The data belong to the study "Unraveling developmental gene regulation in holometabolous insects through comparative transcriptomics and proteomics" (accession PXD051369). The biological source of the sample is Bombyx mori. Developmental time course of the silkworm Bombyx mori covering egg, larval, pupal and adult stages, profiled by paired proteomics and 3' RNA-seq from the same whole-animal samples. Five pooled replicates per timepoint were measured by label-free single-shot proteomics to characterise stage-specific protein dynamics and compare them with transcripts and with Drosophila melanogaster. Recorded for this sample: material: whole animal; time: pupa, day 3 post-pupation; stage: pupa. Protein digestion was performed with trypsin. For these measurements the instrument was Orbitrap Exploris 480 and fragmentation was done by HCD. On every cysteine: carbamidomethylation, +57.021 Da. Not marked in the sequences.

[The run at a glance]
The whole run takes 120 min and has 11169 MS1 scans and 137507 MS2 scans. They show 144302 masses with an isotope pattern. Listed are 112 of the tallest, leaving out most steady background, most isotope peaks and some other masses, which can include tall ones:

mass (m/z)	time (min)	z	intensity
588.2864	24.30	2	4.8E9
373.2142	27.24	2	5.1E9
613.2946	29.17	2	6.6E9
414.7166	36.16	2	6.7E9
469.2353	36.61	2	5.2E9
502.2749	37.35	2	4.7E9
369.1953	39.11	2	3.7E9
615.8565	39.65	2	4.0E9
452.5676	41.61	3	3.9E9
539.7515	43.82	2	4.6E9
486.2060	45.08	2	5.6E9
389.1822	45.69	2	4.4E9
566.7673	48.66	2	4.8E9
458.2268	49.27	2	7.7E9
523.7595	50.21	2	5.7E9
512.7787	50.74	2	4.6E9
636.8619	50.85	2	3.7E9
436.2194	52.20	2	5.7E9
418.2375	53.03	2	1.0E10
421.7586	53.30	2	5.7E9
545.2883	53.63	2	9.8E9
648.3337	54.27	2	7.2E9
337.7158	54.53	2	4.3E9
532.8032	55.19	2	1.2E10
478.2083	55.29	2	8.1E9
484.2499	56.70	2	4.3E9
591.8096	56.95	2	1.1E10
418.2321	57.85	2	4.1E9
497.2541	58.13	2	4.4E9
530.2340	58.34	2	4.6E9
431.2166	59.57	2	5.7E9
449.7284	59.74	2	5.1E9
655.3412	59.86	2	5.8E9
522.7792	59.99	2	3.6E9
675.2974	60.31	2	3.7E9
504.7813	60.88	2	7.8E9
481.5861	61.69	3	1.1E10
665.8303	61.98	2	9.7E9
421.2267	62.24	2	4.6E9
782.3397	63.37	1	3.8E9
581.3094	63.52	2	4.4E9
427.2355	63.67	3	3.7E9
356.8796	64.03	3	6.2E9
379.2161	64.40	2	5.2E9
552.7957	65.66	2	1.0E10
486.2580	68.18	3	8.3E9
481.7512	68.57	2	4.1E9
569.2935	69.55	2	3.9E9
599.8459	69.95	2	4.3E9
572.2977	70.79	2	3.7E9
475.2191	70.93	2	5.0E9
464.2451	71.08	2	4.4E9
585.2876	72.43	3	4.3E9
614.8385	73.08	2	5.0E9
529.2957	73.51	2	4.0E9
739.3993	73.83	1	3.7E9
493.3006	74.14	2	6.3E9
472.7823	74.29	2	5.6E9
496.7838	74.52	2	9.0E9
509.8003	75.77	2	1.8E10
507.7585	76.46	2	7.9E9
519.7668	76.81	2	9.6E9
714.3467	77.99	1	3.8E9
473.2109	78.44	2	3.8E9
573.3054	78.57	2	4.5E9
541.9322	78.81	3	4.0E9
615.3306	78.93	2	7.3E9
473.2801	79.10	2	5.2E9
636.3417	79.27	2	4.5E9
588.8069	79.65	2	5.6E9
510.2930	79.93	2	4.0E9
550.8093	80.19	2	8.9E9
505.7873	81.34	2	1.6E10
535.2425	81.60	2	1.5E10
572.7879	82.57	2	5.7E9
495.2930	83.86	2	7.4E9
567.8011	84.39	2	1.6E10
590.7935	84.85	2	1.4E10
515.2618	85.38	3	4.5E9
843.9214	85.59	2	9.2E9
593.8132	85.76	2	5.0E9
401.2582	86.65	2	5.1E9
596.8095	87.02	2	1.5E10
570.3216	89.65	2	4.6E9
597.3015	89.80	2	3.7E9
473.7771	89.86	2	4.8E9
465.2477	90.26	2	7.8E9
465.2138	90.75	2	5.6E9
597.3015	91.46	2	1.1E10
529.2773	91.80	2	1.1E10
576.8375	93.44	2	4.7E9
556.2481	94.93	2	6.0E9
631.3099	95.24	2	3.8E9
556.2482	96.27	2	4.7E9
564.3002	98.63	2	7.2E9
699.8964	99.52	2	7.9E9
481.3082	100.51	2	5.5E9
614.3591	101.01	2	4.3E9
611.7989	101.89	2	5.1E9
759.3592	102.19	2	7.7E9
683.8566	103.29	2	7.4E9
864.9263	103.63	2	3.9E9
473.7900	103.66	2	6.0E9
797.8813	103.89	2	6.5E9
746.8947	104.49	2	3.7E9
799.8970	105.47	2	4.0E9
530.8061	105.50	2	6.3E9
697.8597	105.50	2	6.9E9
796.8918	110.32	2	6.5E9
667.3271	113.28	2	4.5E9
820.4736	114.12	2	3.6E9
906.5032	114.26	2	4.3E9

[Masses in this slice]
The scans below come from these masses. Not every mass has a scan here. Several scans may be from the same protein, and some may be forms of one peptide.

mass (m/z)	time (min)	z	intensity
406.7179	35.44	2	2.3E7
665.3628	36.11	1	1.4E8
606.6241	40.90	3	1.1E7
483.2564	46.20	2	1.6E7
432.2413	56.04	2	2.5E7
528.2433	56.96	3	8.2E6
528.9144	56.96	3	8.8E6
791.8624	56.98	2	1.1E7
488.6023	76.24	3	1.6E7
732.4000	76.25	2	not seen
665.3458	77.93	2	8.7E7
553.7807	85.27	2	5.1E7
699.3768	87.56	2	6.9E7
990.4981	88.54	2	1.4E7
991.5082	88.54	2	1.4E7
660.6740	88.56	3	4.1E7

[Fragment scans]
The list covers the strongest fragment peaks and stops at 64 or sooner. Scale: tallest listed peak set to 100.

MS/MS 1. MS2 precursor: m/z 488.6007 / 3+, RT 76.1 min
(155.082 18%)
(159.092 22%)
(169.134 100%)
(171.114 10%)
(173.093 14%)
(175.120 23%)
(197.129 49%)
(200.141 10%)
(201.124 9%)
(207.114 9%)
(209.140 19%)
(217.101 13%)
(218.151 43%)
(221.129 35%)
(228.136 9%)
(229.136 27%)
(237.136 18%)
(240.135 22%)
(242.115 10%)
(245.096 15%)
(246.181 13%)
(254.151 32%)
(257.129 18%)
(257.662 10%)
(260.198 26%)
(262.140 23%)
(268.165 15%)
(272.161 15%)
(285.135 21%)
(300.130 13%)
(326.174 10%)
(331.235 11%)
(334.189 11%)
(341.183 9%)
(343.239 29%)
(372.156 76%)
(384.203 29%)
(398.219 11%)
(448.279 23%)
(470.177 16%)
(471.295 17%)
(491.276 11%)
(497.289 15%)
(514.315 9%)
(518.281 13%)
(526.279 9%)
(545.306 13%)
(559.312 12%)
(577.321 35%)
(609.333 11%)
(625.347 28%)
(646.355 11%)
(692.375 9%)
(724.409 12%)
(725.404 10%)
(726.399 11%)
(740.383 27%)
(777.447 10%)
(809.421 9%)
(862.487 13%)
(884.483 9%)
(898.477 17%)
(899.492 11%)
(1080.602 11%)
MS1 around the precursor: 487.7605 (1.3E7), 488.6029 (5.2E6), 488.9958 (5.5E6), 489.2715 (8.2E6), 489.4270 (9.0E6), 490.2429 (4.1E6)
What it could be:
  VFHLQVYESTLK	high, 99%
Fragment assignments:
(155.082 18%) = none
(159.092 22%) = none
(169.134 100%) = none
(171.114 10%) = none
(173.093 14%) = none
(175.120 23%) = none
(197.129 49%) = none
(200.141 10%) = none
(201.124 9%) = none
(207.114 9%) = none
(209.140 19%) = none
(217.101 13%) = none
(218.151 43%) = none
(221.129 35%) = none
(228.136 9%) = none
(229.136 27%) = b2-H2O
(237.136 18%) = none
(240.135 22%) = none
(242.115 10%) = none
(245.096 15%) = none
(246.181 13%) = none
(254.151 32%) = none
(257.129 18%) = none
(257.662 10%) = none
(260.198 26%) = y2
(262.140 23%) = none
(268.165 15%) = none
(272.161 15%) = none
(285.135 21%) = none
(300.130 13%) = none
(326.174 10%) = none
(331.235 11%) = none
(334.189 11%) = none
(341.183 9%) = none
(343.239 29%) = y3-H2O
(372.156 76%) = none
(384.203 29%) = b3
(398.219 11%) = int FHL
(448.279 23%) = y4
(470.177 16%) = none
(471.295 17%) = none
(491.276 11%) = none
(497.289 15%) = b4
(514.315 9%) = none
(518.281 13%) = none
(526.279 9%) = int FHLQ
(545.306 13%) = none
(559.312 12%) = y5-H2O
(577.321 35%) = y5
(609.333 11%) = y10^2
(625.347 28%) = b5
(646.355 11%) = none
(692.375 9%) = none
(724.409 12%) = b6
(725.404 10%) = none
(726.399 11%) = none
(740.383 27%) = y6
(777.447 10%) = none
(809.421 9%) = none
(862.487 13%) = none
(884.483 9%) = none
(898.477 17%) = none
(899.492 11%) = none
(1080.602 11%) = y9

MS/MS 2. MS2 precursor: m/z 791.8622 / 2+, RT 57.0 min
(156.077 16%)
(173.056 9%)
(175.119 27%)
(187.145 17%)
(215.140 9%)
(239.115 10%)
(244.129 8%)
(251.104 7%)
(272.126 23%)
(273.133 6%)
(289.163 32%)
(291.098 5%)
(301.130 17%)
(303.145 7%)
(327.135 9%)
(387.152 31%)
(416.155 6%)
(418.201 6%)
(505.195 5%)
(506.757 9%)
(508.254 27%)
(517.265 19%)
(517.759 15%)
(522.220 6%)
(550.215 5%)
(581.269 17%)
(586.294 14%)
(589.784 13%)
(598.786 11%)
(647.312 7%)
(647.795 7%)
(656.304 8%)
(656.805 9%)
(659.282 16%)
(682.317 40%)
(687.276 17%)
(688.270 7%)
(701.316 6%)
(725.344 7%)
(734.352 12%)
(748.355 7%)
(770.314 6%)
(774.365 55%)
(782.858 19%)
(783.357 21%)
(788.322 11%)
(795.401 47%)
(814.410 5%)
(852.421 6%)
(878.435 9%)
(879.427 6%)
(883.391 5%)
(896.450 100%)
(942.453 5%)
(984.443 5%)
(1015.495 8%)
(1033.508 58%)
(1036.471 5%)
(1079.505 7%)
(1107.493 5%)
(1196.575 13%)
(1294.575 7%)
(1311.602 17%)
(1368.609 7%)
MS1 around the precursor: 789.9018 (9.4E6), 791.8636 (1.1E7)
What it could be:
  DGVDYHTLTYENR	high, 99%
Fragment assignments:
(156.077 16%) = none
(173.056 9%) = b2
(175.119 27%) = y1
(187.145 17%) = int TL-CO
(215.140 9%) = int TL
(239.115 10%) = int HT
(244.129 8%) = a3
(251.104 7%) = none
(272.126 23%) = b3
(273.133 6%) = int YH-CO
(289.163 32%) = y2
(291.098 5%) = none
(301.130 17%) = int YH
(303.145 7%) = none
(327.135 9%) = none
(387.152 31%) = b4
(416.155 6%) = int DYH
(418.201 6%) = none
(505.195 5%) = none
(506.757 9%) = none
(508.254 27%) = y8-H2O^2
(517.265 19%) = none
(517.759 15%) = none
(522.220 6%) = a5
(550.215 5%) = b5
(581.269 17%) = y4
(586.294 14%) = none
(589.784 13%) = y9-H2O^2
(598.786 11%) = y9^2
(647.312 7%) = none
(647.795 7%) = none
(656.304 8%) = y10^2
(656.805 9%) = y10^2 iso1
(659.282 16%) = a6
(682.317 40%) = y5
(687.276 17%) = b6
(688.270 7%) = none
(701.316 6%) = none
(725.344 7%) = y12-H2O^2
(734.352 12%) = y12^2
(748.355 7%) = none
(770.314 6%) = b7-H2O
(774.365 55%) = none
(782.858 19%) = precursor-H2O^2
(783.357 21%) = precursor-H2O^2 iso1
(788.322 11%) = b7
(795.401 47%) = y6
(814.410 5%) = none
(852.421 6%) = none
(878.435 9%) = y7-H2O
(879.427 6%) = y7-NH3
(883.391 5%) = b8-H2O
(896.450 100%) = y7
(942.453 5%) = none
(984.443 5%) = b9-H2O
(1015.495 8%) = y8-H2O
(1033.508 58%) = y8
(1036.471 5%) = none
(1079.505 7%) = none
(1107.493 5%) = none
(1196.575 13%) = y9
(1294.575 7%) = none
(1311.602 17%) = y10
(1368.609 7%) = none

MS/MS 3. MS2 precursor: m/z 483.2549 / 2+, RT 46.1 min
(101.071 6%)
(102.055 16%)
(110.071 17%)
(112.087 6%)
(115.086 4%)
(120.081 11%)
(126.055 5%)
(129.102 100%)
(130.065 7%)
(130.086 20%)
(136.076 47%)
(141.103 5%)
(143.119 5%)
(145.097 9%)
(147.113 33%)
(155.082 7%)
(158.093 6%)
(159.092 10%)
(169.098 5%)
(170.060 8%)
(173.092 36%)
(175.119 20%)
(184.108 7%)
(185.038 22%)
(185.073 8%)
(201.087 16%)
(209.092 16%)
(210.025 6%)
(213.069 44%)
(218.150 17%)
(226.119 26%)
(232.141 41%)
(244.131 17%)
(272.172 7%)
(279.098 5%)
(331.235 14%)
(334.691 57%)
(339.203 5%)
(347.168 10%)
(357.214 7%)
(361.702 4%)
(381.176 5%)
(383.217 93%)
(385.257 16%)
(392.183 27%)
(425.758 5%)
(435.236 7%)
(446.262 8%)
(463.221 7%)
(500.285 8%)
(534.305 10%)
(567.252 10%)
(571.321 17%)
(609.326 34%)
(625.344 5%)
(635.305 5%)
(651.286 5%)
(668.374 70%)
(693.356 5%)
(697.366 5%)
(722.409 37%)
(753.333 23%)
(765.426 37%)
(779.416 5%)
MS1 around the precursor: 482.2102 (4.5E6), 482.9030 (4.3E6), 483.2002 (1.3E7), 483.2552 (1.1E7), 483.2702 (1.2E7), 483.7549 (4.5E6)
What it could be:
  AEPPADLPR	high, 98%
Fragment assignments:
(101.071 6%) = none
(102.055 16%) = imm. E
(110.071 17%) = none
(112.087 6%) = imm. R-NH3
(115.086 4%) = none
(120.081 11%) = none
(126.055 5%) = none
(129.102 100%) = none
(130.065 7%) = none
(130.086 20%) = none
(136.076 47%) = none
(141.103 5%) = none
(143.119 5%) = none
(145.097 9%) = none
(147.113 33%) = none
(155.082 7%) = none
(158.093 6%) = y1-NH3
(159.092 10%) = none
(169.098 5%) = none
(170.060 8%) = none
(173.092 36%) = a2
(175.119 20%) = y1
(184.108 7%) = none
(185.038 22%) = none
(185.073 8%) = none
(201.087 16%) = b2
(209.092 16%) = none
(210.025 6%) = none
(213.069 44%) = none
(218.150 17%) = none
(226.119 26%) = none
(232.141 41%) = none
(244.131 17%) = none
(272.172 7%) = y2
(279.098 5%) = none
(331.235 14%) = none
(334.691 57%) = y6^2
(339.203 5%) = none
(347.168 10%) = none
(357.214 7%) = none
(361.702 4%) = none
(381.176 5%) = int PPAD
(383.217 93%) = y7^2
(385.257 16%) = y3
(392.183 27%) = none
(425.758 5%) = none
(435.236 7%) = none
(446.262 8%) = none
(463.221 7%) = none
(500.285 8%) = y4
(534.305 10%) = none
(567.252 10%) = none
(571.321 17%) = y5
(609.326 34%) = none
(625.344 5%) = none
(635.305 5%) = none
(651.286 5%) = none
(668.374 70%) = y6
(693.356 5%) = none
(697.366 5%) = none
(722.409 37%) = none
(753.333 23%) = none
(765.426 37%) = y7
(779.416 5%) = none
Likely co-fragmented peptide: DKIYDLAK (2+, m/z 483.27): 147.113 (y1); 218.150 (y2); 244.131 (b2); 331.235 (y3); 357.214 (b3); 446.262 (y4); 609.326 (y5); 635.305 (b5); 722.409 (y6)

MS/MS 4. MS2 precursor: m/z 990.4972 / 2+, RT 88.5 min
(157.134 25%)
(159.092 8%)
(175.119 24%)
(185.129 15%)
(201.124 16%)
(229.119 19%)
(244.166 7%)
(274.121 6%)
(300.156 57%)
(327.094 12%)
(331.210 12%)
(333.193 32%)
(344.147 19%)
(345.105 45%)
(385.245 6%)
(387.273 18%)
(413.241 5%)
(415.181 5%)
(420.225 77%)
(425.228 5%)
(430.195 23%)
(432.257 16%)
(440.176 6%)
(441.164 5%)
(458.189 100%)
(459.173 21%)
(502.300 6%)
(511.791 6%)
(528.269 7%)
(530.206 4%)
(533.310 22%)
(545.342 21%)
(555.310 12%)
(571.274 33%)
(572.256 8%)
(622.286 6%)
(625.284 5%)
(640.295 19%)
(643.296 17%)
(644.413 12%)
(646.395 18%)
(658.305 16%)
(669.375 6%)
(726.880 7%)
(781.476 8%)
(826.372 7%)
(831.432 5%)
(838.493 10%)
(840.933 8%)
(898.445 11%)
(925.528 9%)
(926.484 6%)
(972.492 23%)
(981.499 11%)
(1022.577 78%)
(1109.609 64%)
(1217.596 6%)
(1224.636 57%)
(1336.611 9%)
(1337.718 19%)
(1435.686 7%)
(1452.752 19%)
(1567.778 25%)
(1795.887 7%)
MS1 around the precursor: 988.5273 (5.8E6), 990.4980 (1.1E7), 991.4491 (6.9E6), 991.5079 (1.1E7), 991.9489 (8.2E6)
What it could be:
  AIDLDDLDSPSGHVLTGVR	fairly high, 90%
Fragment assignments:
(157.134 25%) = a2
(159.092 8%) = none
(175.119 24%) = y1
(185.129 15%) = b2
(201.124 16%) = int ID-CO
(229.119 19%) = int ID
(244.166 7%) = none
(274.121 6%) = none
(300.156 57%) = b3
(327.094 12%) = none
(331.210 12%) = y3
(333.193 32%) = none
(344.147 19%) = int DLD
(345.105 45%) = none
(385.245 6%) = a4
(387.273 18%) = none
(413.241 5%) = b4
(415.181 5%) = none
(420.225 77%) = none
(425.228 5%) = none
(430.195 23%) = none
(432.257 16%) = y4
(440.176 6%) = none
(441.164 5%) = none
(458.189 100%) = none
(459.173 21%) = int DLDD
(502.300 6%) = none
(511.791 6%) = y10^2
(528.269 7%) = b5
(530.206 4%) = none
(533.310 22%) = none
(545.342 21%) = y5
(555.310 12%) = y11^2
(571.274 33%) = none
(572.256 8%) = none
(622.286 6%) = none
(625.284 5%) = b6-H2O
(640.295 19%) = none
(643.296 17%) = b6
(644.413 12%) = y6
(646.395 18%) = none
(658.305 16%) = none
(669.375 6%) = none
(726.880 7%) = y14^2
(781.476 8%) = y7
(826.372 7%) = none
(831.432 5%) = none
(838.493 10%) = y8
(840.933 8%) = y16^2
(898.445 11%) = y17^2
(925.528 9%) = y9
(926.484 6%) = none
(972.492 23%) = none
(981.499 11%) = precursor-H2O^2
(1022.577 78%) = y10
(1109.609 64%) = y11
(1217.596 6%) = none
(1224.636 57%) = y12
(1336.611 9%) = b13
(1337.718 19%) = y13
(1435.686 7%) = b14
(1452.752 19%) = y14
(1567.778 25%) = y15
(1795.887 7%) = y17

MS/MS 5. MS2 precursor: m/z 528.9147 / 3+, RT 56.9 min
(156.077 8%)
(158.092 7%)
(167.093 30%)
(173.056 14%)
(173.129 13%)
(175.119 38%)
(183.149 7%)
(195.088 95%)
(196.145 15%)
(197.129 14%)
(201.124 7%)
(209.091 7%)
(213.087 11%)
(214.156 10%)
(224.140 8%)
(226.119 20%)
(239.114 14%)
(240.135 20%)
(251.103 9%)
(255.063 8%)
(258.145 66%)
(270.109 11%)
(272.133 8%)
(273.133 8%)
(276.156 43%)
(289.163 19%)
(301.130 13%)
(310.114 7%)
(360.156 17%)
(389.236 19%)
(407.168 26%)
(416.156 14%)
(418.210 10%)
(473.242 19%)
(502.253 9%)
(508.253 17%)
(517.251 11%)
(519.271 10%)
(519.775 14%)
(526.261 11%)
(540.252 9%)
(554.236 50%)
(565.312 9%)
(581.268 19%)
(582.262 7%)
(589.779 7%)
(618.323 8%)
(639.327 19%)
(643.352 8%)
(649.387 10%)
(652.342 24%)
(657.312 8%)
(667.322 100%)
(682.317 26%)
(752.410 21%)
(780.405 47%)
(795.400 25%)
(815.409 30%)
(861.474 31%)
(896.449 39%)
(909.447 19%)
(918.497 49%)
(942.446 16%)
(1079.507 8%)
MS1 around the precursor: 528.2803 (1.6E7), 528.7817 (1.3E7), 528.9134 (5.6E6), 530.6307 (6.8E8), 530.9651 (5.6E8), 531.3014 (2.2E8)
What it could be:
  DGVDYHTLTYENR at M+2	high, 99%
Fragment assignments:
(156.077 8%) = none
(158.092 7%) = y1-NH3
(167.093 30%) = none
(173.056 14%) = b2
(173.129 13%) = none
(175.119 38%) = y1
(183.149 7%) = none
(195.088 95%) = none
(196.145 15%) = none
(197.129 14%) = none
(201.124 7%) = none
(209.091 7%) = none
(213.087 11%) = none
(214.156 10%) = none
(224.140 8%) = none
(226.119 20%) = none
(239.114 14%) = none
(240.135 20%) = none
(251.103 9%) = none
(255.063 8%) = none
(258.145 66%) = none
(270.109 11%) = none
(272.133 8%) = y2-NH3
(273.133 8%) = none
(276.156 43%) = none
(289.163 19%) = y2
(301.130 13%) = none
(310.114 7%) = none
(360.156 17%) = none
(389.236 19%) = none
(407.168 26%) = none
(416.156 14%) = none
(418.210 10%) = none
(473.242 19%) = none
(502.253 9%) = none
(508.253 17%) = y8-H2O^2
(517.251 11%) = none
(519.271 10%) = none
(519.775 14%) = none
(526.261 11%) = none
(540.252 9%) = none
(554.236 50%) = none
(565.312 9%) = none
(581.268 19%) = y4
(582.262 7%) = none
(589.779 7%) = y9-H2O^2
(618.323 8%) = none
(639.327 19%) = none
(643.352 8%) = none
(649.387 10%) = none
(652.342 24%) = none
(657.312 8%) = none
(667.322 100%) = none
(682.317 26%) = y5
(752.410 21%) = none
(780.405 47%) = none
(795.400 25%) = y6
(815.409 30%) = none
(861.474 31%) = none
(896.449 39%) = y7
(909.447 19%) = none
(918.497 49%) = none
(942.446 16%) = none
(1079.507 8%) = none

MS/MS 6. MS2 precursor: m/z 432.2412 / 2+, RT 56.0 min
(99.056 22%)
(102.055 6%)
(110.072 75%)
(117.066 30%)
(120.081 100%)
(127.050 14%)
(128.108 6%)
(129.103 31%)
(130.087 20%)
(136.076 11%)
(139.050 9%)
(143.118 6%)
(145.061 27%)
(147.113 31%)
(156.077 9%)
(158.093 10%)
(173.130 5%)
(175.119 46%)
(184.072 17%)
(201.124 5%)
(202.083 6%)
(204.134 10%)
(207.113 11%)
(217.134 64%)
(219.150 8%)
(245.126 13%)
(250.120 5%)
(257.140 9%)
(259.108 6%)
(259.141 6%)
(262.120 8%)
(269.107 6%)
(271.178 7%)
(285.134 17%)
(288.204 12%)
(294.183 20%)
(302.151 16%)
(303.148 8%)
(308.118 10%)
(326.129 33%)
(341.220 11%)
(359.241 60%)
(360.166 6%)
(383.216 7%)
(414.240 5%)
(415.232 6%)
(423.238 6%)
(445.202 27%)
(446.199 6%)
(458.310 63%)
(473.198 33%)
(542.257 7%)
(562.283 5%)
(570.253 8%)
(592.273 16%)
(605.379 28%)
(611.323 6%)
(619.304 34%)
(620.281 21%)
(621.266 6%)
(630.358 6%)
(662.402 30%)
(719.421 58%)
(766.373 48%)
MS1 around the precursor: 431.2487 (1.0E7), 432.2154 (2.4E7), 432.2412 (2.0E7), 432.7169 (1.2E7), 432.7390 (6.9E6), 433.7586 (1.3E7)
What it could be:
  GSGGFVALR	high, 99%
Fragment assignments:
(99.056 22%) = none
(102.055 6%) = none
(110.072 75%) = none
(117.066 30%) = a2
(120.081 100%) = imm. F
(127.050 14%) = b2-H2O
(128.108 6%) = none
(129.103 31%) = none
(130.087 20%) = none
(136.076 11%) = none
(139.050 9%) = none
(143.118 6%) = none
(145.061 27%) = b2
(147.113 31%) = none
(156.077 9%) = none
(158.093 10%) = y1-NH3
(173.130 5%) = none
(175.119 46%) = y1
(184.072 17%) = b3-H2O
(201.124 5%) = none
(202.083 6%) = b3
(204.134 10%) = none
(207.113 11%) = none
(217.134 64%) = none
(219.150 8%) = none
(245.126 13%) = none
(250.120 5%) = none
(257.140 9%) = none
(259.108 6%) = none
(259.141 6%) = none
(262.120 8%) = int GGF
(269.107 6%) = none
(271.178 7%) = y2-NH3
(285.134 17%) = none
(288.204 12%) = y2
(294.183 20%) = none
(302.151 16%) = none
(303.148 8%) = none
(308.118 10%) = none
(326.129 33%) = none
(341.220 11%) = none
(359.241 60%) = y3
(360.166 6%) = none
(383.216 7%) = none
(414.240 5%) = none
(415.232 6%) = none
(423.238 6%) = precursor-H2O^2
(445.202 27%) = none
(446.199 6%) = none
(458.310 63%) = y4
(473.198 33%) = none
(542.257 7%) = none
(562.283 5%) = none
(570.253 8%) = none
(592.273 16%) = none
(605.379 28%) = y5
(611.323 6%) = none
(619.304 34%) = none
(620.281 21%) = none
(621.266 6%) = none
(630.358 6%) = none
(662.402 30%) = y6
(719.421 58%) = y7
(766.373 48%) = none

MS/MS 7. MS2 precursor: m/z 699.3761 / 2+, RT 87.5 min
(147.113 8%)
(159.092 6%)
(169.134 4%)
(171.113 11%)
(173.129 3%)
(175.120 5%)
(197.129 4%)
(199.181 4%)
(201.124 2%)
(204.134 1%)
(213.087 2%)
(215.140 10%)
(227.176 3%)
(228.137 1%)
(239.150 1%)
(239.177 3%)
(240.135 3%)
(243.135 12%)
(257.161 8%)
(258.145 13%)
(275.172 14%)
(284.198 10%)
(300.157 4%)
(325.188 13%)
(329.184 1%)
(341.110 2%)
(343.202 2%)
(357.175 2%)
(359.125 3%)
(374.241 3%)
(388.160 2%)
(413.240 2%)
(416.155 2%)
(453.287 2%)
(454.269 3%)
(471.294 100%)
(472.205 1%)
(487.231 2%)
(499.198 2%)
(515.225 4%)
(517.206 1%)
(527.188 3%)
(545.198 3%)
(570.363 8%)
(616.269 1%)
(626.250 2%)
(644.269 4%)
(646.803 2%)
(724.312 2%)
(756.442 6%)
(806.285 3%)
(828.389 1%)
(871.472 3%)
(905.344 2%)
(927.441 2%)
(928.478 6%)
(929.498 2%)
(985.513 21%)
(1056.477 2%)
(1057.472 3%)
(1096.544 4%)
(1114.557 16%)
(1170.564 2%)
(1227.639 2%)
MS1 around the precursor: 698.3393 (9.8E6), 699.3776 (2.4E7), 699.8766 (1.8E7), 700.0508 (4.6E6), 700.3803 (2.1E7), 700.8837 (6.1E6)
What it could be:
  GLIEGGDWVPVQK	high, 99%
Fragment assignments:
(147.113 8%) = y1
(159.092 6%) = imm. W
(169.134 4%) = int VP-CO
(171.113 11%) = b2
(173.129 3%) = none
(175.120 5%) = none
(197.129 4%) = int VP
(199.181 4%) = int LI-CO
(201.124 2%) = none
(204.134 1%) = none
(213.087 2%) = none
(215.140 10%) = int IE-CO
(227.176 3%) = int LI
(228.137 1%) = int VQ
(239.150 1%) = none
(239.177 3%) = none
(240.135 3%) = none
(243.135 12%) = int IE
(257.161 8%) = y2-H2O
(258.145 13%) = y2-NH3
(275.172 14%) = y2
(284.198 10%) = b3
(300.157 4%) = int IEG
(325.188 13%) = int PVQ
(329.184 1%) = none
(341.110 2%) = none
(343.202 2%) = none
(357.175 2%) = int IEGG
(359.125 3%) = none
(374.241 3%) = y3
(388.160 2%) = none
(413.240 2%) = b4
(416.155 2%) = int GGDW
(453.287 2%) = y4-H2O
(454.269 3%) = y4-NH3
(471.294 100%) = y4
(472.205 1%) = none
(487.231 2%) = none
(499.198 2%) = none
(515.225 4%) = none
(517.206 1%) = none
(527.188 3%) = none
(545.198 3%) = none
(570.363 8%) = y5
(616.269 1%) = none
(626.250 2%) = none
(644.269 4%) = none
(646.803 2%) = none
(724.312 2%) = none
(756.442 6%) = y6
(806.285 3%) = none
(828.389 1%) = b8
(871.472 3%) = y7
(905.344 2%) = none
(927.441 2%) = none
(928.478 6%) = none
(929.498 2%) = none
(985.513 21%) = y9
(1056.477 2%) = none
(1057.472 3%) = none
(1096.544 4%) = y10-H2O
(1114.557 16%) = y10
(1170.564 2%) = none
(1227.639 2%) = y11

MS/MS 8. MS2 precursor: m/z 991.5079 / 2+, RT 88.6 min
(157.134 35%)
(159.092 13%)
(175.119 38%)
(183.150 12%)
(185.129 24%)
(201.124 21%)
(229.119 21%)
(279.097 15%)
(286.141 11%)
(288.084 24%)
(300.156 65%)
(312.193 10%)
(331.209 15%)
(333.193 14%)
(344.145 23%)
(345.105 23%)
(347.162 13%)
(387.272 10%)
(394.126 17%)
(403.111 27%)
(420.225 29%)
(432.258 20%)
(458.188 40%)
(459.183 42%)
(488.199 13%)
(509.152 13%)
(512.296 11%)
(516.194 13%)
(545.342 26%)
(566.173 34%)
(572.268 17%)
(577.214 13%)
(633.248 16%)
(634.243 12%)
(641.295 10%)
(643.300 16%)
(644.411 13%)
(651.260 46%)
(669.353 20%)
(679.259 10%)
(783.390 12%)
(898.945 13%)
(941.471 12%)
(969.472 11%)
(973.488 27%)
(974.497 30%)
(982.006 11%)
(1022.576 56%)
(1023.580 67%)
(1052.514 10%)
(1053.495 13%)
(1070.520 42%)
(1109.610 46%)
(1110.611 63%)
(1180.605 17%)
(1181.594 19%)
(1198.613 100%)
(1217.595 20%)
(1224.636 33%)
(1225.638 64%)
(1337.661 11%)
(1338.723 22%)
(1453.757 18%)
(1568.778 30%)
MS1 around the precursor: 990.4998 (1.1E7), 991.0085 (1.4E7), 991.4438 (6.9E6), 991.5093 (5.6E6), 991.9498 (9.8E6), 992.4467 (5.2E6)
What it could be:
  AIDLDDLDSPSGHVLTGVR at M+2	high, 99%
Fragment assignments:
(157.134 35%) = a2
(159.092 13%) = none
(175.119 38%) = y1
(183.150 12%) = none
(185.129 24%) = b2
(201.124 21%) = none
(229.119 21%) = none
(279.097 15%) = none
(286.141 11%) = none
(288.084 24%) = none
(300.156 65%) = b3
(312.193 10%) = none
(331.209 15%) = y3
(333.193 14%) = none
(344.145 23%) = int DLD
(345.105 23%) = none
(347.162 13%) = none
(387.272 10%) = none
(394.126 17%) = none
(403.111 27%) = none
(420.225 29%) = none
(432.258 20%) = y4
(458.188 40%) = none
(459.183 42%) = none
(488.199 13%) = none
(509.152 13%) = none
(512.296 11%) = none
(516.194 13%) = none
(545.342 26%) = y5
(566.173 34%) = none
(572.268 17%) = none
(577.214 13%) = none
(633.248 16%) = none
(634.243 12%) = none
(641.295 10%) = none
(643.300 16%) = b6
(644.411 13%) = y6
(651.260 46%) = none
(669.353 20%) = none
(679.259 10%) = none
(783.390 12%) = none
(898.945 13%) = none
(941.471 12%) = none
(969.472 11%) = none
(973.488 27%) = none
(974.497 30%) = none
(982.006 11%) = none
(1022.576 56%) = y10
(1023.580 67%) = y10 iso1
(1052.514 10%) = none
(1053.495 13%) = none
(1070.520 42%) = none
(1109.610 46%) = y11
(1110.611 63%) = y11 iso1
(1180.605 17%) = none
(1181.594 19%) = none
(1198.613 100%) = none
(1217.595 20%) = none
(1224.636 33%) = y12
(1225.638 64%) = y12 iso1
(1337.661 11%) = none
(1338.723 22%) = none
(1453.757 18%) = none
(1568.778 30%) = none

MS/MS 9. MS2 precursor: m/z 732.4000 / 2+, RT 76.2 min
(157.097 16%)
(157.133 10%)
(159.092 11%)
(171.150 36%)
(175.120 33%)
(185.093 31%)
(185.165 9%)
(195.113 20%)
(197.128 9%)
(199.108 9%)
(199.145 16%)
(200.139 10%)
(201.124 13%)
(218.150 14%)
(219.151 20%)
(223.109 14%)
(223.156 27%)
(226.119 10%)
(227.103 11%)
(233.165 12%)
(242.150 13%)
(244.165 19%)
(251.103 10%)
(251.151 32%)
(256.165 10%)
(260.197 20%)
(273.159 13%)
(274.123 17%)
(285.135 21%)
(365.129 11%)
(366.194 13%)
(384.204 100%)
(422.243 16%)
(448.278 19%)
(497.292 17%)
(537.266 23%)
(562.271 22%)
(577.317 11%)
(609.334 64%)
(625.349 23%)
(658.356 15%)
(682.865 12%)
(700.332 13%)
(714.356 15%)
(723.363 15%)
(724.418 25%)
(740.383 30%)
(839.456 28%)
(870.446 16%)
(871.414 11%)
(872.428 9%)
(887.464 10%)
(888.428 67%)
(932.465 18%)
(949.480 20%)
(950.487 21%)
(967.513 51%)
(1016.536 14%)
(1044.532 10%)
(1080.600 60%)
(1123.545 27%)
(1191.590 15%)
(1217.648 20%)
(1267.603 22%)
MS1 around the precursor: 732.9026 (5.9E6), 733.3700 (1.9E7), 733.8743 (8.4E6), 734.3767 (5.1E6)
Same neutral mass as scan 1, at another charge and at about the same time. Recurring here: scan 1's b5, b6, y2, y4, y5, y6, y9 and y10^2.
What it could be:
  VFHLQVYESTLK	high, 99%
Fragment assignments:
(157.097 16%) = none
(157.133 10%) = none
(159.092 11%) = none
(171.150 36%) = none
(175.120 33%) = none
(185.093 31%) = none
(185.165 9%) = none
(195.113 20%) = none
(197.128 9%) = none
(199.108 9%) = none
(199.145 16%) = none
(200.139 10%) = none
(201.124 13%) = none
(218.150 14%) = none
(219.151 20%) = a2
(223.109 14%) = none
(223.156 27%) = int HL-CO
(226.119 10%) = none
(227.103 11%) = none
(233.165 12%) = none
(242.150 13%) = int LQ
(244.165 19%) = none
(251.103 10%) = none
(251.151 32%) = int HL
(256.165 10%) = none
(260.197 20%) = y2
(273.159 13%) = none
(274.123 17%) = none
(285.135 21%) = int FH
(365.129 11%) = none
(366.194 13%) = b3-H2O
(384.204 100%) = b3
(422.243 16%) = none
(448.278 19%) = y4
(497.292 17%) = b4
(537.266 23%) = none
(562.271 22%) = none
(577.317 11%) = y5
(609.334 64%) = y10^2
(625.349 23%) = b5
(658.356 15%) = none
(682.865 12%) = y11^2
(700.332 13%) = none
(714.356 15%) = none
(723.363 15%) = y6-NH3
(724.418 25%) = b6
(740.383 30%) = y6
(839.456 28%) = y7
(870.446 16%) = b7-NH3
(871.414 11%) = none
(872.428 9%) = none
(887.464 10%) = b7
(888.428 67%) = none
(932.465 18%) = none
(949.480 20%) = none
(950.487 21%) = y8-NH3
(967.513 51%) = y8
(1016.536 14%) = b8
(1044.532 10%) = none
(1080.600 60%) = y9
(1123.545 27%) = none
(1191.590 15%) = none
(1217.648 20%) = y10
(1267.603 22%) = none

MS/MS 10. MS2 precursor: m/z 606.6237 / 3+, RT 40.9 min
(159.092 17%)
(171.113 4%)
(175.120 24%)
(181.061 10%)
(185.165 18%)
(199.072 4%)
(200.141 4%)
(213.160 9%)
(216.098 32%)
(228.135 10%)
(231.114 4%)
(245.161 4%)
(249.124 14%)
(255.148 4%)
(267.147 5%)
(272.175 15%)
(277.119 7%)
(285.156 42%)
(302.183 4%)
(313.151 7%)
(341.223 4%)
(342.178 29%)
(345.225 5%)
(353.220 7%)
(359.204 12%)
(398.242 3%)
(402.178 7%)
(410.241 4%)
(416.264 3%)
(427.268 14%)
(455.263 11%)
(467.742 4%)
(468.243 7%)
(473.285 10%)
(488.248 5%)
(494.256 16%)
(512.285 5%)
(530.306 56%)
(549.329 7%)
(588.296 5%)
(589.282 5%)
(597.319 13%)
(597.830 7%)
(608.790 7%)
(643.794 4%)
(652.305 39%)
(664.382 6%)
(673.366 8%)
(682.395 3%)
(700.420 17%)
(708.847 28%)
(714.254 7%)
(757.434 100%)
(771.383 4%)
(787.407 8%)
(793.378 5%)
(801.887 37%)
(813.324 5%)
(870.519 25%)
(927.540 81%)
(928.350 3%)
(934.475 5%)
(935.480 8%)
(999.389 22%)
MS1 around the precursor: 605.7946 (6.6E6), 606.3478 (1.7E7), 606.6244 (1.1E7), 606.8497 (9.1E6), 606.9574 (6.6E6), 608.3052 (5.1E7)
What it could be:
  SQWISNDNTEGSARPR	fairly high, 90%
Fragment assignments:
(159.092 17%) = imm. W
(171.113 4%) = none
(175.120 24%) = y1
(181.061 10%) = none
(185.165 18%) = none
(199.072 4%) = b2-NH3
(200.141 4%) = none
(213.160 9%) = none
(216.098 32%) = b2
(228.135 10%) = none
(231.114 4%) = none
(245.161 4%) = none
(249.124 14%) = none
(255.148 4%) = y2-NH3
(267.147 5%) = none
(272.175 15%) = y2
(277.119 7%) = none
(285.156 42%) = none
(302.183 4%) = none
(313.151 7%) = none
(341.223 4%) = none
(342.178 29%) = none
(345.225 5%) = none
(353.220 7%) = none
(359.204 12%) = none
(398.242 3%) = none
(402.178 7%) = b3
(410.241 4%) = none
(416.264 3%) = none
(427.268 14%) = none
(455.263 11%) = none
(467.742 4%) = none
(468.243 7%) = none
(473.285 10%) = none
(488.248 5%) = none
(494.256 16%) = y9^2
(512.285 5%) = none
(530.306 56%) = none
(549.329 7%) = none
(588.296 5%) = none
(589.282 5%) = none
(597.319 13%) = none
(597.830 7%) = none
(608.790 7%) = y11^2
(643.794 4%) = y12-NH3^2
(652.305 39%) = y12^2
(664.382 6%) = none
(673.366 8%) = none
(682.395 3%) = none
(700.420 17%) = none
(708.847 28%) = y13^2
(714.254 7%) = none
(757.434 100%) = none
(771.383 4%) = none
(787.407 8%) = none
(793.378 5%) = y14-NH3^2
(801.887 37%) = y14^2
(813.324 5%) = none
(870.519 25%) = none
(927.540 81%) = none
(928.350 3%) = none
(934.475 5%) = none
(935.480 8%) = none
(999.389 22%) = none
Likely co-fragmented peptide: EFFNGKEPSR (2+, m/z 605.80): 277.119 (b2); 359.204 (y3); 488.248 (y4); 673.366 (y6); 787.407 (y7); 934.475 (y8)

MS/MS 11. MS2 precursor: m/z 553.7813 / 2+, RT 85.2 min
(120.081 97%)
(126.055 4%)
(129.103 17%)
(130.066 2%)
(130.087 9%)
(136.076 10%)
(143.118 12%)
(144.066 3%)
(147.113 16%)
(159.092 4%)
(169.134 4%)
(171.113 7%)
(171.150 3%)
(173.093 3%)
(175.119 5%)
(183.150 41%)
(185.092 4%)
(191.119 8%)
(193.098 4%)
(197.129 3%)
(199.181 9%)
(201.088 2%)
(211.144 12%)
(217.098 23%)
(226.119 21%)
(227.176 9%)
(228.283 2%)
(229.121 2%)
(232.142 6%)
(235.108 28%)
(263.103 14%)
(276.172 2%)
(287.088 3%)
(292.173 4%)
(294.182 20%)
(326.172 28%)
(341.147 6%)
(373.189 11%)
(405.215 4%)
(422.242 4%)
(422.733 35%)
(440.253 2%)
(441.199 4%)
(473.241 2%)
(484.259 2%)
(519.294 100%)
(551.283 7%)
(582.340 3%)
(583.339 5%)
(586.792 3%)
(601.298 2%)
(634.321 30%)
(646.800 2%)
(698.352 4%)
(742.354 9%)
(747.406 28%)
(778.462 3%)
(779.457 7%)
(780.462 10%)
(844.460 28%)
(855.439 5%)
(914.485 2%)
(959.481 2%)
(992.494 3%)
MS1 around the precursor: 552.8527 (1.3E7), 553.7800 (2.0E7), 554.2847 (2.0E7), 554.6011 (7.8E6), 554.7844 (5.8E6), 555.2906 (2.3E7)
What it could be:
  FDPLDPQFK	high, 99%
Fragment assignments:
(120.081 97%) = imm. F
(126.055 4%) = none
(129.103 17%) = y1-H2O
(130.066 2%) = none
(130.087 9%) = y1-NH3
(136.076 10%) = none
(143.118 12%) = none
(144.066 3%) = none
(147.113 16%) = y1
(159.092 4%) = none
(169.134 4%) = none
(171.113 7%) = none
(171.150 3%) = none
(173.093 3%) = none
(175.119 5%) = none
(183.150 41%) = int PL-CO
(185.092 4%) = none
(191.119 8%) = none
(193.098 4%) = none
(197.129 3%) = none
(199.181 9%) = none
(201.088 2%) = none
(211.144 12%) = int PL
(217.098 23%) = none
(226.119 21%) = int PQ
(227.176 9%) = none
(228.283 2%) = none
(229.121 2%) = int LD
(232.142 6%) = none
(235.108 28%) = a2
(263.103 14%) = b2
(276.172 2%) = y2-H2O
(287.088 3%) = none
(292.173 4%) = none
(294.182 20%) = y2
(326.172 28%) = int DPL
(341.147 6%) = int DPQ
(373.189 11%) = int PQF
(405.215 4%) = y3-NH3
(422.242 4%) = y3
(422.733 35%) = y7^2
(440.253 2%) = none
(441.199 4%) = int DPLD
(473.241 2%) = b4
(484.259 2%) = none
(519.294 100%) = y4
(551.283 7%) = int PLDPQ
(582.340 3%) = none
(583.339 5%) = none
(586.792 3%) = none
(601.298 2%) = none
(634.321 30%) = y5
(646.800 2%) = none
(698.352 4%) = int PLDPQF
(742.354 9%) = none
(747.406 28%) = y6
(778.462 3%) = none
(779.457 7%) = none
(780.462 10%) = none
(844.460 28%) = y7
(855.439 5%) = none
(914.485 2%) = none
(959.481 2%) = y8
(992.494 3%) = none

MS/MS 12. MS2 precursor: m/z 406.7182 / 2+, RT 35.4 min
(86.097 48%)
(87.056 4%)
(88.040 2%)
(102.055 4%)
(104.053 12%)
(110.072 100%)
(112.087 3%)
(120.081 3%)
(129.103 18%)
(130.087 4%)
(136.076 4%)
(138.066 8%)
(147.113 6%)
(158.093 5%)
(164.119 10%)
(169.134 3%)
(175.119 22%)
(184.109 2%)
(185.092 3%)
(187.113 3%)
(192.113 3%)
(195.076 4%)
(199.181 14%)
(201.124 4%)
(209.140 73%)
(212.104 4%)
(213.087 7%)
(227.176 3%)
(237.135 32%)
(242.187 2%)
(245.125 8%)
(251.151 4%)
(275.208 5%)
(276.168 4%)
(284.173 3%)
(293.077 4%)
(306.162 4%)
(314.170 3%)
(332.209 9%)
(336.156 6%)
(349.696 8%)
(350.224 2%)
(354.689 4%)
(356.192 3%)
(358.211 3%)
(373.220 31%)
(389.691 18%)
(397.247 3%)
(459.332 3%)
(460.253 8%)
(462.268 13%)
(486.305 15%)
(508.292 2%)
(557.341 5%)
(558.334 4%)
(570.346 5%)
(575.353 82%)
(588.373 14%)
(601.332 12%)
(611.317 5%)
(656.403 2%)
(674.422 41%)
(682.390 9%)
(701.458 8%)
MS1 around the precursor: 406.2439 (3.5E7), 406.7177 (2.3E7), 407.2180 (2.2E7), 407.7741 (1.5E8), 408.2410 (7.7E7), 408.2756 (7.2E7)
What it could be:
  NPDIPTR	high, 99%
Fragment assignments:
(86.097 48%) = imm. L/I
(87.056 4%) = a1
(88.040 2%) = imm. D
(102.055 4%) = none
(104.053 12%) = none
(110.072 100%) = none
(112.087 3%) = imm. R-NH3
(120.081 3%) = none
(129.103 18%) = none
(130.087 4%) = none
(136.076 4%) = none
(138.066 8%) = none
(147.113 6%) = none
(158.093 5%) = y1-NH3
(164.119 10%) = none
(169.134 3%) = none
(175.119 22%) = y1
(184.109 2%) = a2
(185.092 3%) = none
(187.113 3%) = none
(192.113 3%) = none
(195.076 4%) = b2-NH3
(199.181 14%) = none
(201.124 4%) = none
(209.140 73%) = none
(212.104 4%) = b2
(213.087 7%) = none
(227.176 3%) = none
(237.135 32%) = none
(242.187 2%) = none
(245.125 8%) = none
(251.151 4%) = none
(275.208 5%) = none
(276.168 4%) = y2
(284.173 3%) = none
(293.077 4%) = none
(306.162 4%) = none
(314.170 3%) = none
(332.209 9%) = none
(336.156 6%) = none
(349.696 8%) = y6^2
(350.224 2%) = none
(354.689 4%) = none
(356.192 3%) = y3-NH3
(358.211 3%) = none
(373.220 31%) = y3
(389.691 18%) = none
(397.247 3%) = none
(459.332 3%) = none
(460.253 8%) = none
(462.268 13%) = none
(486.305 15%) = y4
(508.292 2%) = none
(557.341 5%) = none
(558.334 4%) = none
(570.346 5%) = none
(575.353 82%) = none
(588.373 14%) = none
(601.332 12%) = y5
(611.317 5%) = none
(656.403 2%) = none
(674.422 41%) = none
(682.390 9%) = none
(701.458 8%) = none

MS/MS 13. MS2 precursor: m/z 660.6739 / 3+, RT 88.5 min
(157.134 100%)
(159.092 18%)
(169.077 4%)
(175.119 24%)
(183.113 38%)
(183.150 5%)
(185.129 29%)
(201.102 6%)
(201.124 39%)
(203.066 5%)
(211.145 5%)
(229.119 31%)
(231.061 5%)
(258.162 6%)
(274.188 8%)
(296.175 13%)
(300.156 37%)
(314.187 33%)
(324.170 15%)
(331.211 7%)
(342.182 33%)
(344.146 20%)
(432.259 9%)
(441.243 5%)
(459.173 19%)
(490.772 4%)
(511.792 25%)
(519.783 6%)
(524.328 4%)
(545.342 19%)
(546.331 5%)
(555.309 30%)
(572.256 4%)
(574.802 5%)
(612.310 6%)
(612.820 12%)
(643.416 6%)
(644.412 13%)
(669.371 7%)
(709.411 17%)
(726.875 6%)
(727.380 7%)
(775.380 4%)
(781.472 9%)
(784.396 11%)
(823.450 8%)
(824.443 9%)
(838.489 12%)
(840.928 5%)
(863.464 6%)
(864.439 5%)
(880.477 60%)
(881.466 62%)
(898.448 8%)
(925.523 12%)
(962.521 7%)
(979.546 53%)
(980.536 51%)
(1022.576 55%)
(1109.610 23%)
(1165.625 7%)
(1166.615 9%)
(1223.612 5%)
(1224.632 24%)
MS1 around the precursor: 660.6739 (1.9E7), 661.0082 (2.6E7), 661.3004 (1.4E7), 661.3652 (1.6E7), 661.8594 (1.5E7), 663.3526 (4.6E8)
The same neutral mass as scan 4, in a different charge state and at about the same time. Recurring here: scan 4's y10, y10^2, y11, y11^2, y12, y14^2, y16^2 and y17^2.
What it could be:
  AIDLDDLDSPSGHVLTGVR	high, 99%
Fragment assignments:
(157.134 100%) = a2
(159.092 18%) = none
(169.077 4%) = none
(175.119 24%) = y1
(183.113 38%) = none
(183.150 5%) = none
(185.129 29%) = b2
(201.102 6%) = none
(201.124 39%) = int ID-CO
(203.066 5%) = int DS
(211.145 5%) = none
(229.119 31%) = int ID
(231.061 5%) = int DD
(258.162 6%) = none
(274.188 8%) = y2
(296.175 13%) = none
(300.156 37%) = b3
(314.187 33%) = y3-NH3
(324.170 15%) = none
(331.211 7%) = y3
(342.182 33%) = none
(344.146 20%) = int DLD
(432.259 9%) = y4
(441.243 5%) = none
(459.173 19%) = int DLDD
(490.772 4%) = none
(511.792 25%) = y10^2
(519.783 6%) = none
(524.328 4%) = none
(545.342 19%) = y5
(546.331 5%) = none
(555.309 30%) = y11^2
(572.256 4%) = none
(574.802 5%) = none
(612.310 6%) = none
(612.820 12%) = y12^2
(643.416 6%) = none
(644.412 13%) = y6
(669.371 7%) = y13^2
(709.411 17%) = none
(726.875 6%) = y14^2
(727.380 7%) = y14^2 iso1
(775.380 4%) = y15-H2O^2
(781.472 9%) = y7
(784.396 11%) = y15^2
(823.450 8%) = none
(824.443 9%) = none
(838.489 12%) = y8
(840.928 5%) = y16^2
(863.464 6%) = none
(864.439 5%) = none
(880.477 60%) = none
(881.466 62%) = none
(898.448 8%) = y17^2
(925.523 12%) = y9
(962.521 7%) = none
(979.546 53%) = none
(980.536 51%) = none
(1022.576 55%) = y10
(1109.610 23%) = y11
(1165.625 7%) = none
(1166.615 9%) = none
(1223.612 5%) = none
(1224.632 24%) = y12

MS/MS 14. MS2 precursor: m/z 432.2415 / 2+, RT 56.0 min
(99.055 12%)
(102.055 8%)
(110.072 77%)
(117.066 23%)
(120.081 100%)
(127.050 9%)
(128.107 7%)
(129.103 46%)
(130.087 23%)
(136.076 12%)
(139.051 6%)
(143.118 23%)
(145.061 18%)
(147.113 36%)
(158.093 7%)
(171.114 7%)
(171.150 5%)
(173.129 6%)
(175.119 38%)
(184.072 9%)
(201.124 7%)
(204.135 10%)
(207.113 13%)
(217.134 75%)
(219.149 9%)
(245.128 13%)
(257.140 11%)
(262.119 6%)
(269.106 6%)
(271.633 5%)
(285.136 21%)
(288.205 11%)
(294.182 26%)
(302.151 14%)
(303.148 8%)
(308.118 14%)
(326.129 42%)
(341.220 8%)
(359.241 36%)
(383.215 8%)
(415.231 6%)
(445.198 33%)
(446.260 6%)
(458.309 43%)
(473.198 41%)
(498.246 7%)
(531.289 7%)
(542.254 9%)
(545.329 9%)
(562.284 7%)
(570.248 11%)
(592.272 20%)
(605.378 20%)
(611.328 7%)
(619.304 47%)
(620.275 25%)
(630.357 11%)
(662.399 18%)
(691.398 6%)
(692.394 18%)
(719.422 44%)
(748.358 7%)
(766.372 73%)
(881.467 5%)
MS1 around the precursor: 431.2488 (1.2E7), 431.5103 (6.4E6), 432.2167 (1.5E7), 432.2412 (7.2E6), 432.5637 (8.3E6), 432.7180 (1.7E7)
Same precursor as scan 6 and at about the same time. The peaks in common include that scan's b2, y1, y2, y3, y4, y5, y6 and y7.
What it could be:
  GSGGFVALR	high, 99%
Fragment assignments:
(99.055 12%) = none
(102.055 8%) = none
(110.072 77%) = none
(117.066 23%) = a2
(120.081 100%) = imm. F
(127.050 9%) = b2-H2O
(128.107 7%) = none
(129.103 46%) = none
(130.087 23%) = none
(136.076 12%) = none
(139.051 6%) = none
(143.118 23%) = none
(145.061 18%) = b2
(147.113 36%) = none
(158.093 7%) = y1-NH3
(171.114 7%) = none
(171.150 5%) = none
(173.129 6%) = none
(175.119 38%) = y1
(184.072 9%) = b3-H2O
(201.124 7%) = none
(204.135 10%) = none
(207.113 13%) = none
(217.134 75%) = none
(219.149 9%) = none
(245.128 13%) = none
(257.140 11%) = none
(262.119 6%) = int GGF
(269.106 6%) = none
(271.633 5%) = none
(285.136 21%) = none
(288.205 11%) = y2
(294.182 26%) = none
(302.151 14%) = none
(303.148 8%) = none
(308.118 14%) = none
(326.129 42%) = none
(341.220 8%) = none
(359.241 36%) = y3
(383.215 8%) = none
(415.231 6%) = none
(445.198 33%) = none
(446.260 6%) = none
(458.309 43%) = y4
(473.198 41%) = none
(498.246 7%) = none
(531.289 7%) = none
(542.254 9%) = none
(545.329 9%) = none
(562.284 7%) = none
(570.248 11%) = none
(592.272 20%) = none
(605.378 20%) = y5
(611.328 7%) = none
(619.304 47%) = none
(620.275 25%) = none
(630.357 11%) = none
(662.399 18%) = y6
(691.398 6%) = none
(692.394 18%) = none
(719.422 44%) = y7
(748.358 7%) = none
(766.372 73%) = none
(881.467 5%) = none

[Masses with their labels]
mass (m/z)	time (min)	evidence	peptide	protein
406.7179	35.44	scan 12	NPDIPTR	Uncharacterized protein (A0A8R1WGU3)
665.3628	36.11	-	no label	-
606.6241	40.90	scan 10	SQWISNDNTEGSARPR	Uncharacterized protein (A0A8R1WGU3)
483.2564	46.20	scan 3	AEPPADLPR	Uncharacterized protein (A0A8R1WGU3)
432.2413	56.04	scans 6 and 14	GSGGFVALR	Uncharacterized protein (A0A8R1WGU3)
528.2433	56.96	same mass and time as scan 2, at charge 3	DGVDYHTLTYENR	Uncharacterized protein (A0A8R1WGU3)
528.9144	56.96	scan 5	DGVDYHTLTYENR at M+2	Uncharacterized protein (A0A8R1WGU3)
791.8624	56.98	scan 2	DGVDYHTLTYENR	Uncharacterized protein (A0A8R1WGU3)
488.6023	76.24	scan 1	VFHLQVYESTLK	Uncharacterized protein (A0A8R1WGU3)
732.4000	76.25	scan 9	VFHLQVYESTLK	Uncharacterized protein (A0A8R1WGU3)
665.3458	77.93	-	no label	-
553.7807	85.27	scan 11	FDPLDPQFK	Uncharacterized protein (A0A8R1WGU3)
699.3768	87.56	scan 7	GLIEGGDWVPVQK	Uncharacterized protein (A0A8R1WGU3)
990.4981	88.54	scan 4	AIDLDDLDSPSGHVLTGVR	Uncharacterized protein (A0A8R1WGU3)
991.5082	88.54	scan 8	AIDLDDLDSPSGHVLTGVR at M+2	Uncharacterized protein (A0A8R1WGU3)
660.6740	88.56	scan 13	AIDLDDLDSPSGHVLTGVR	Uncharacterized protein (A0A8R1WGU3)

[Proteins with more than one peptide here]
- Scans 1, 2, 3, 4, 5, 6, 7, 8, 9, 10, 11, 12, 13 and 14: 9 peptides of Uncharacterized protein (A0A8R1WGU3). These scans cover residues 413-424, 427-480, 509-524, 531-537, 597-605 and 617-625 of its 640 residues.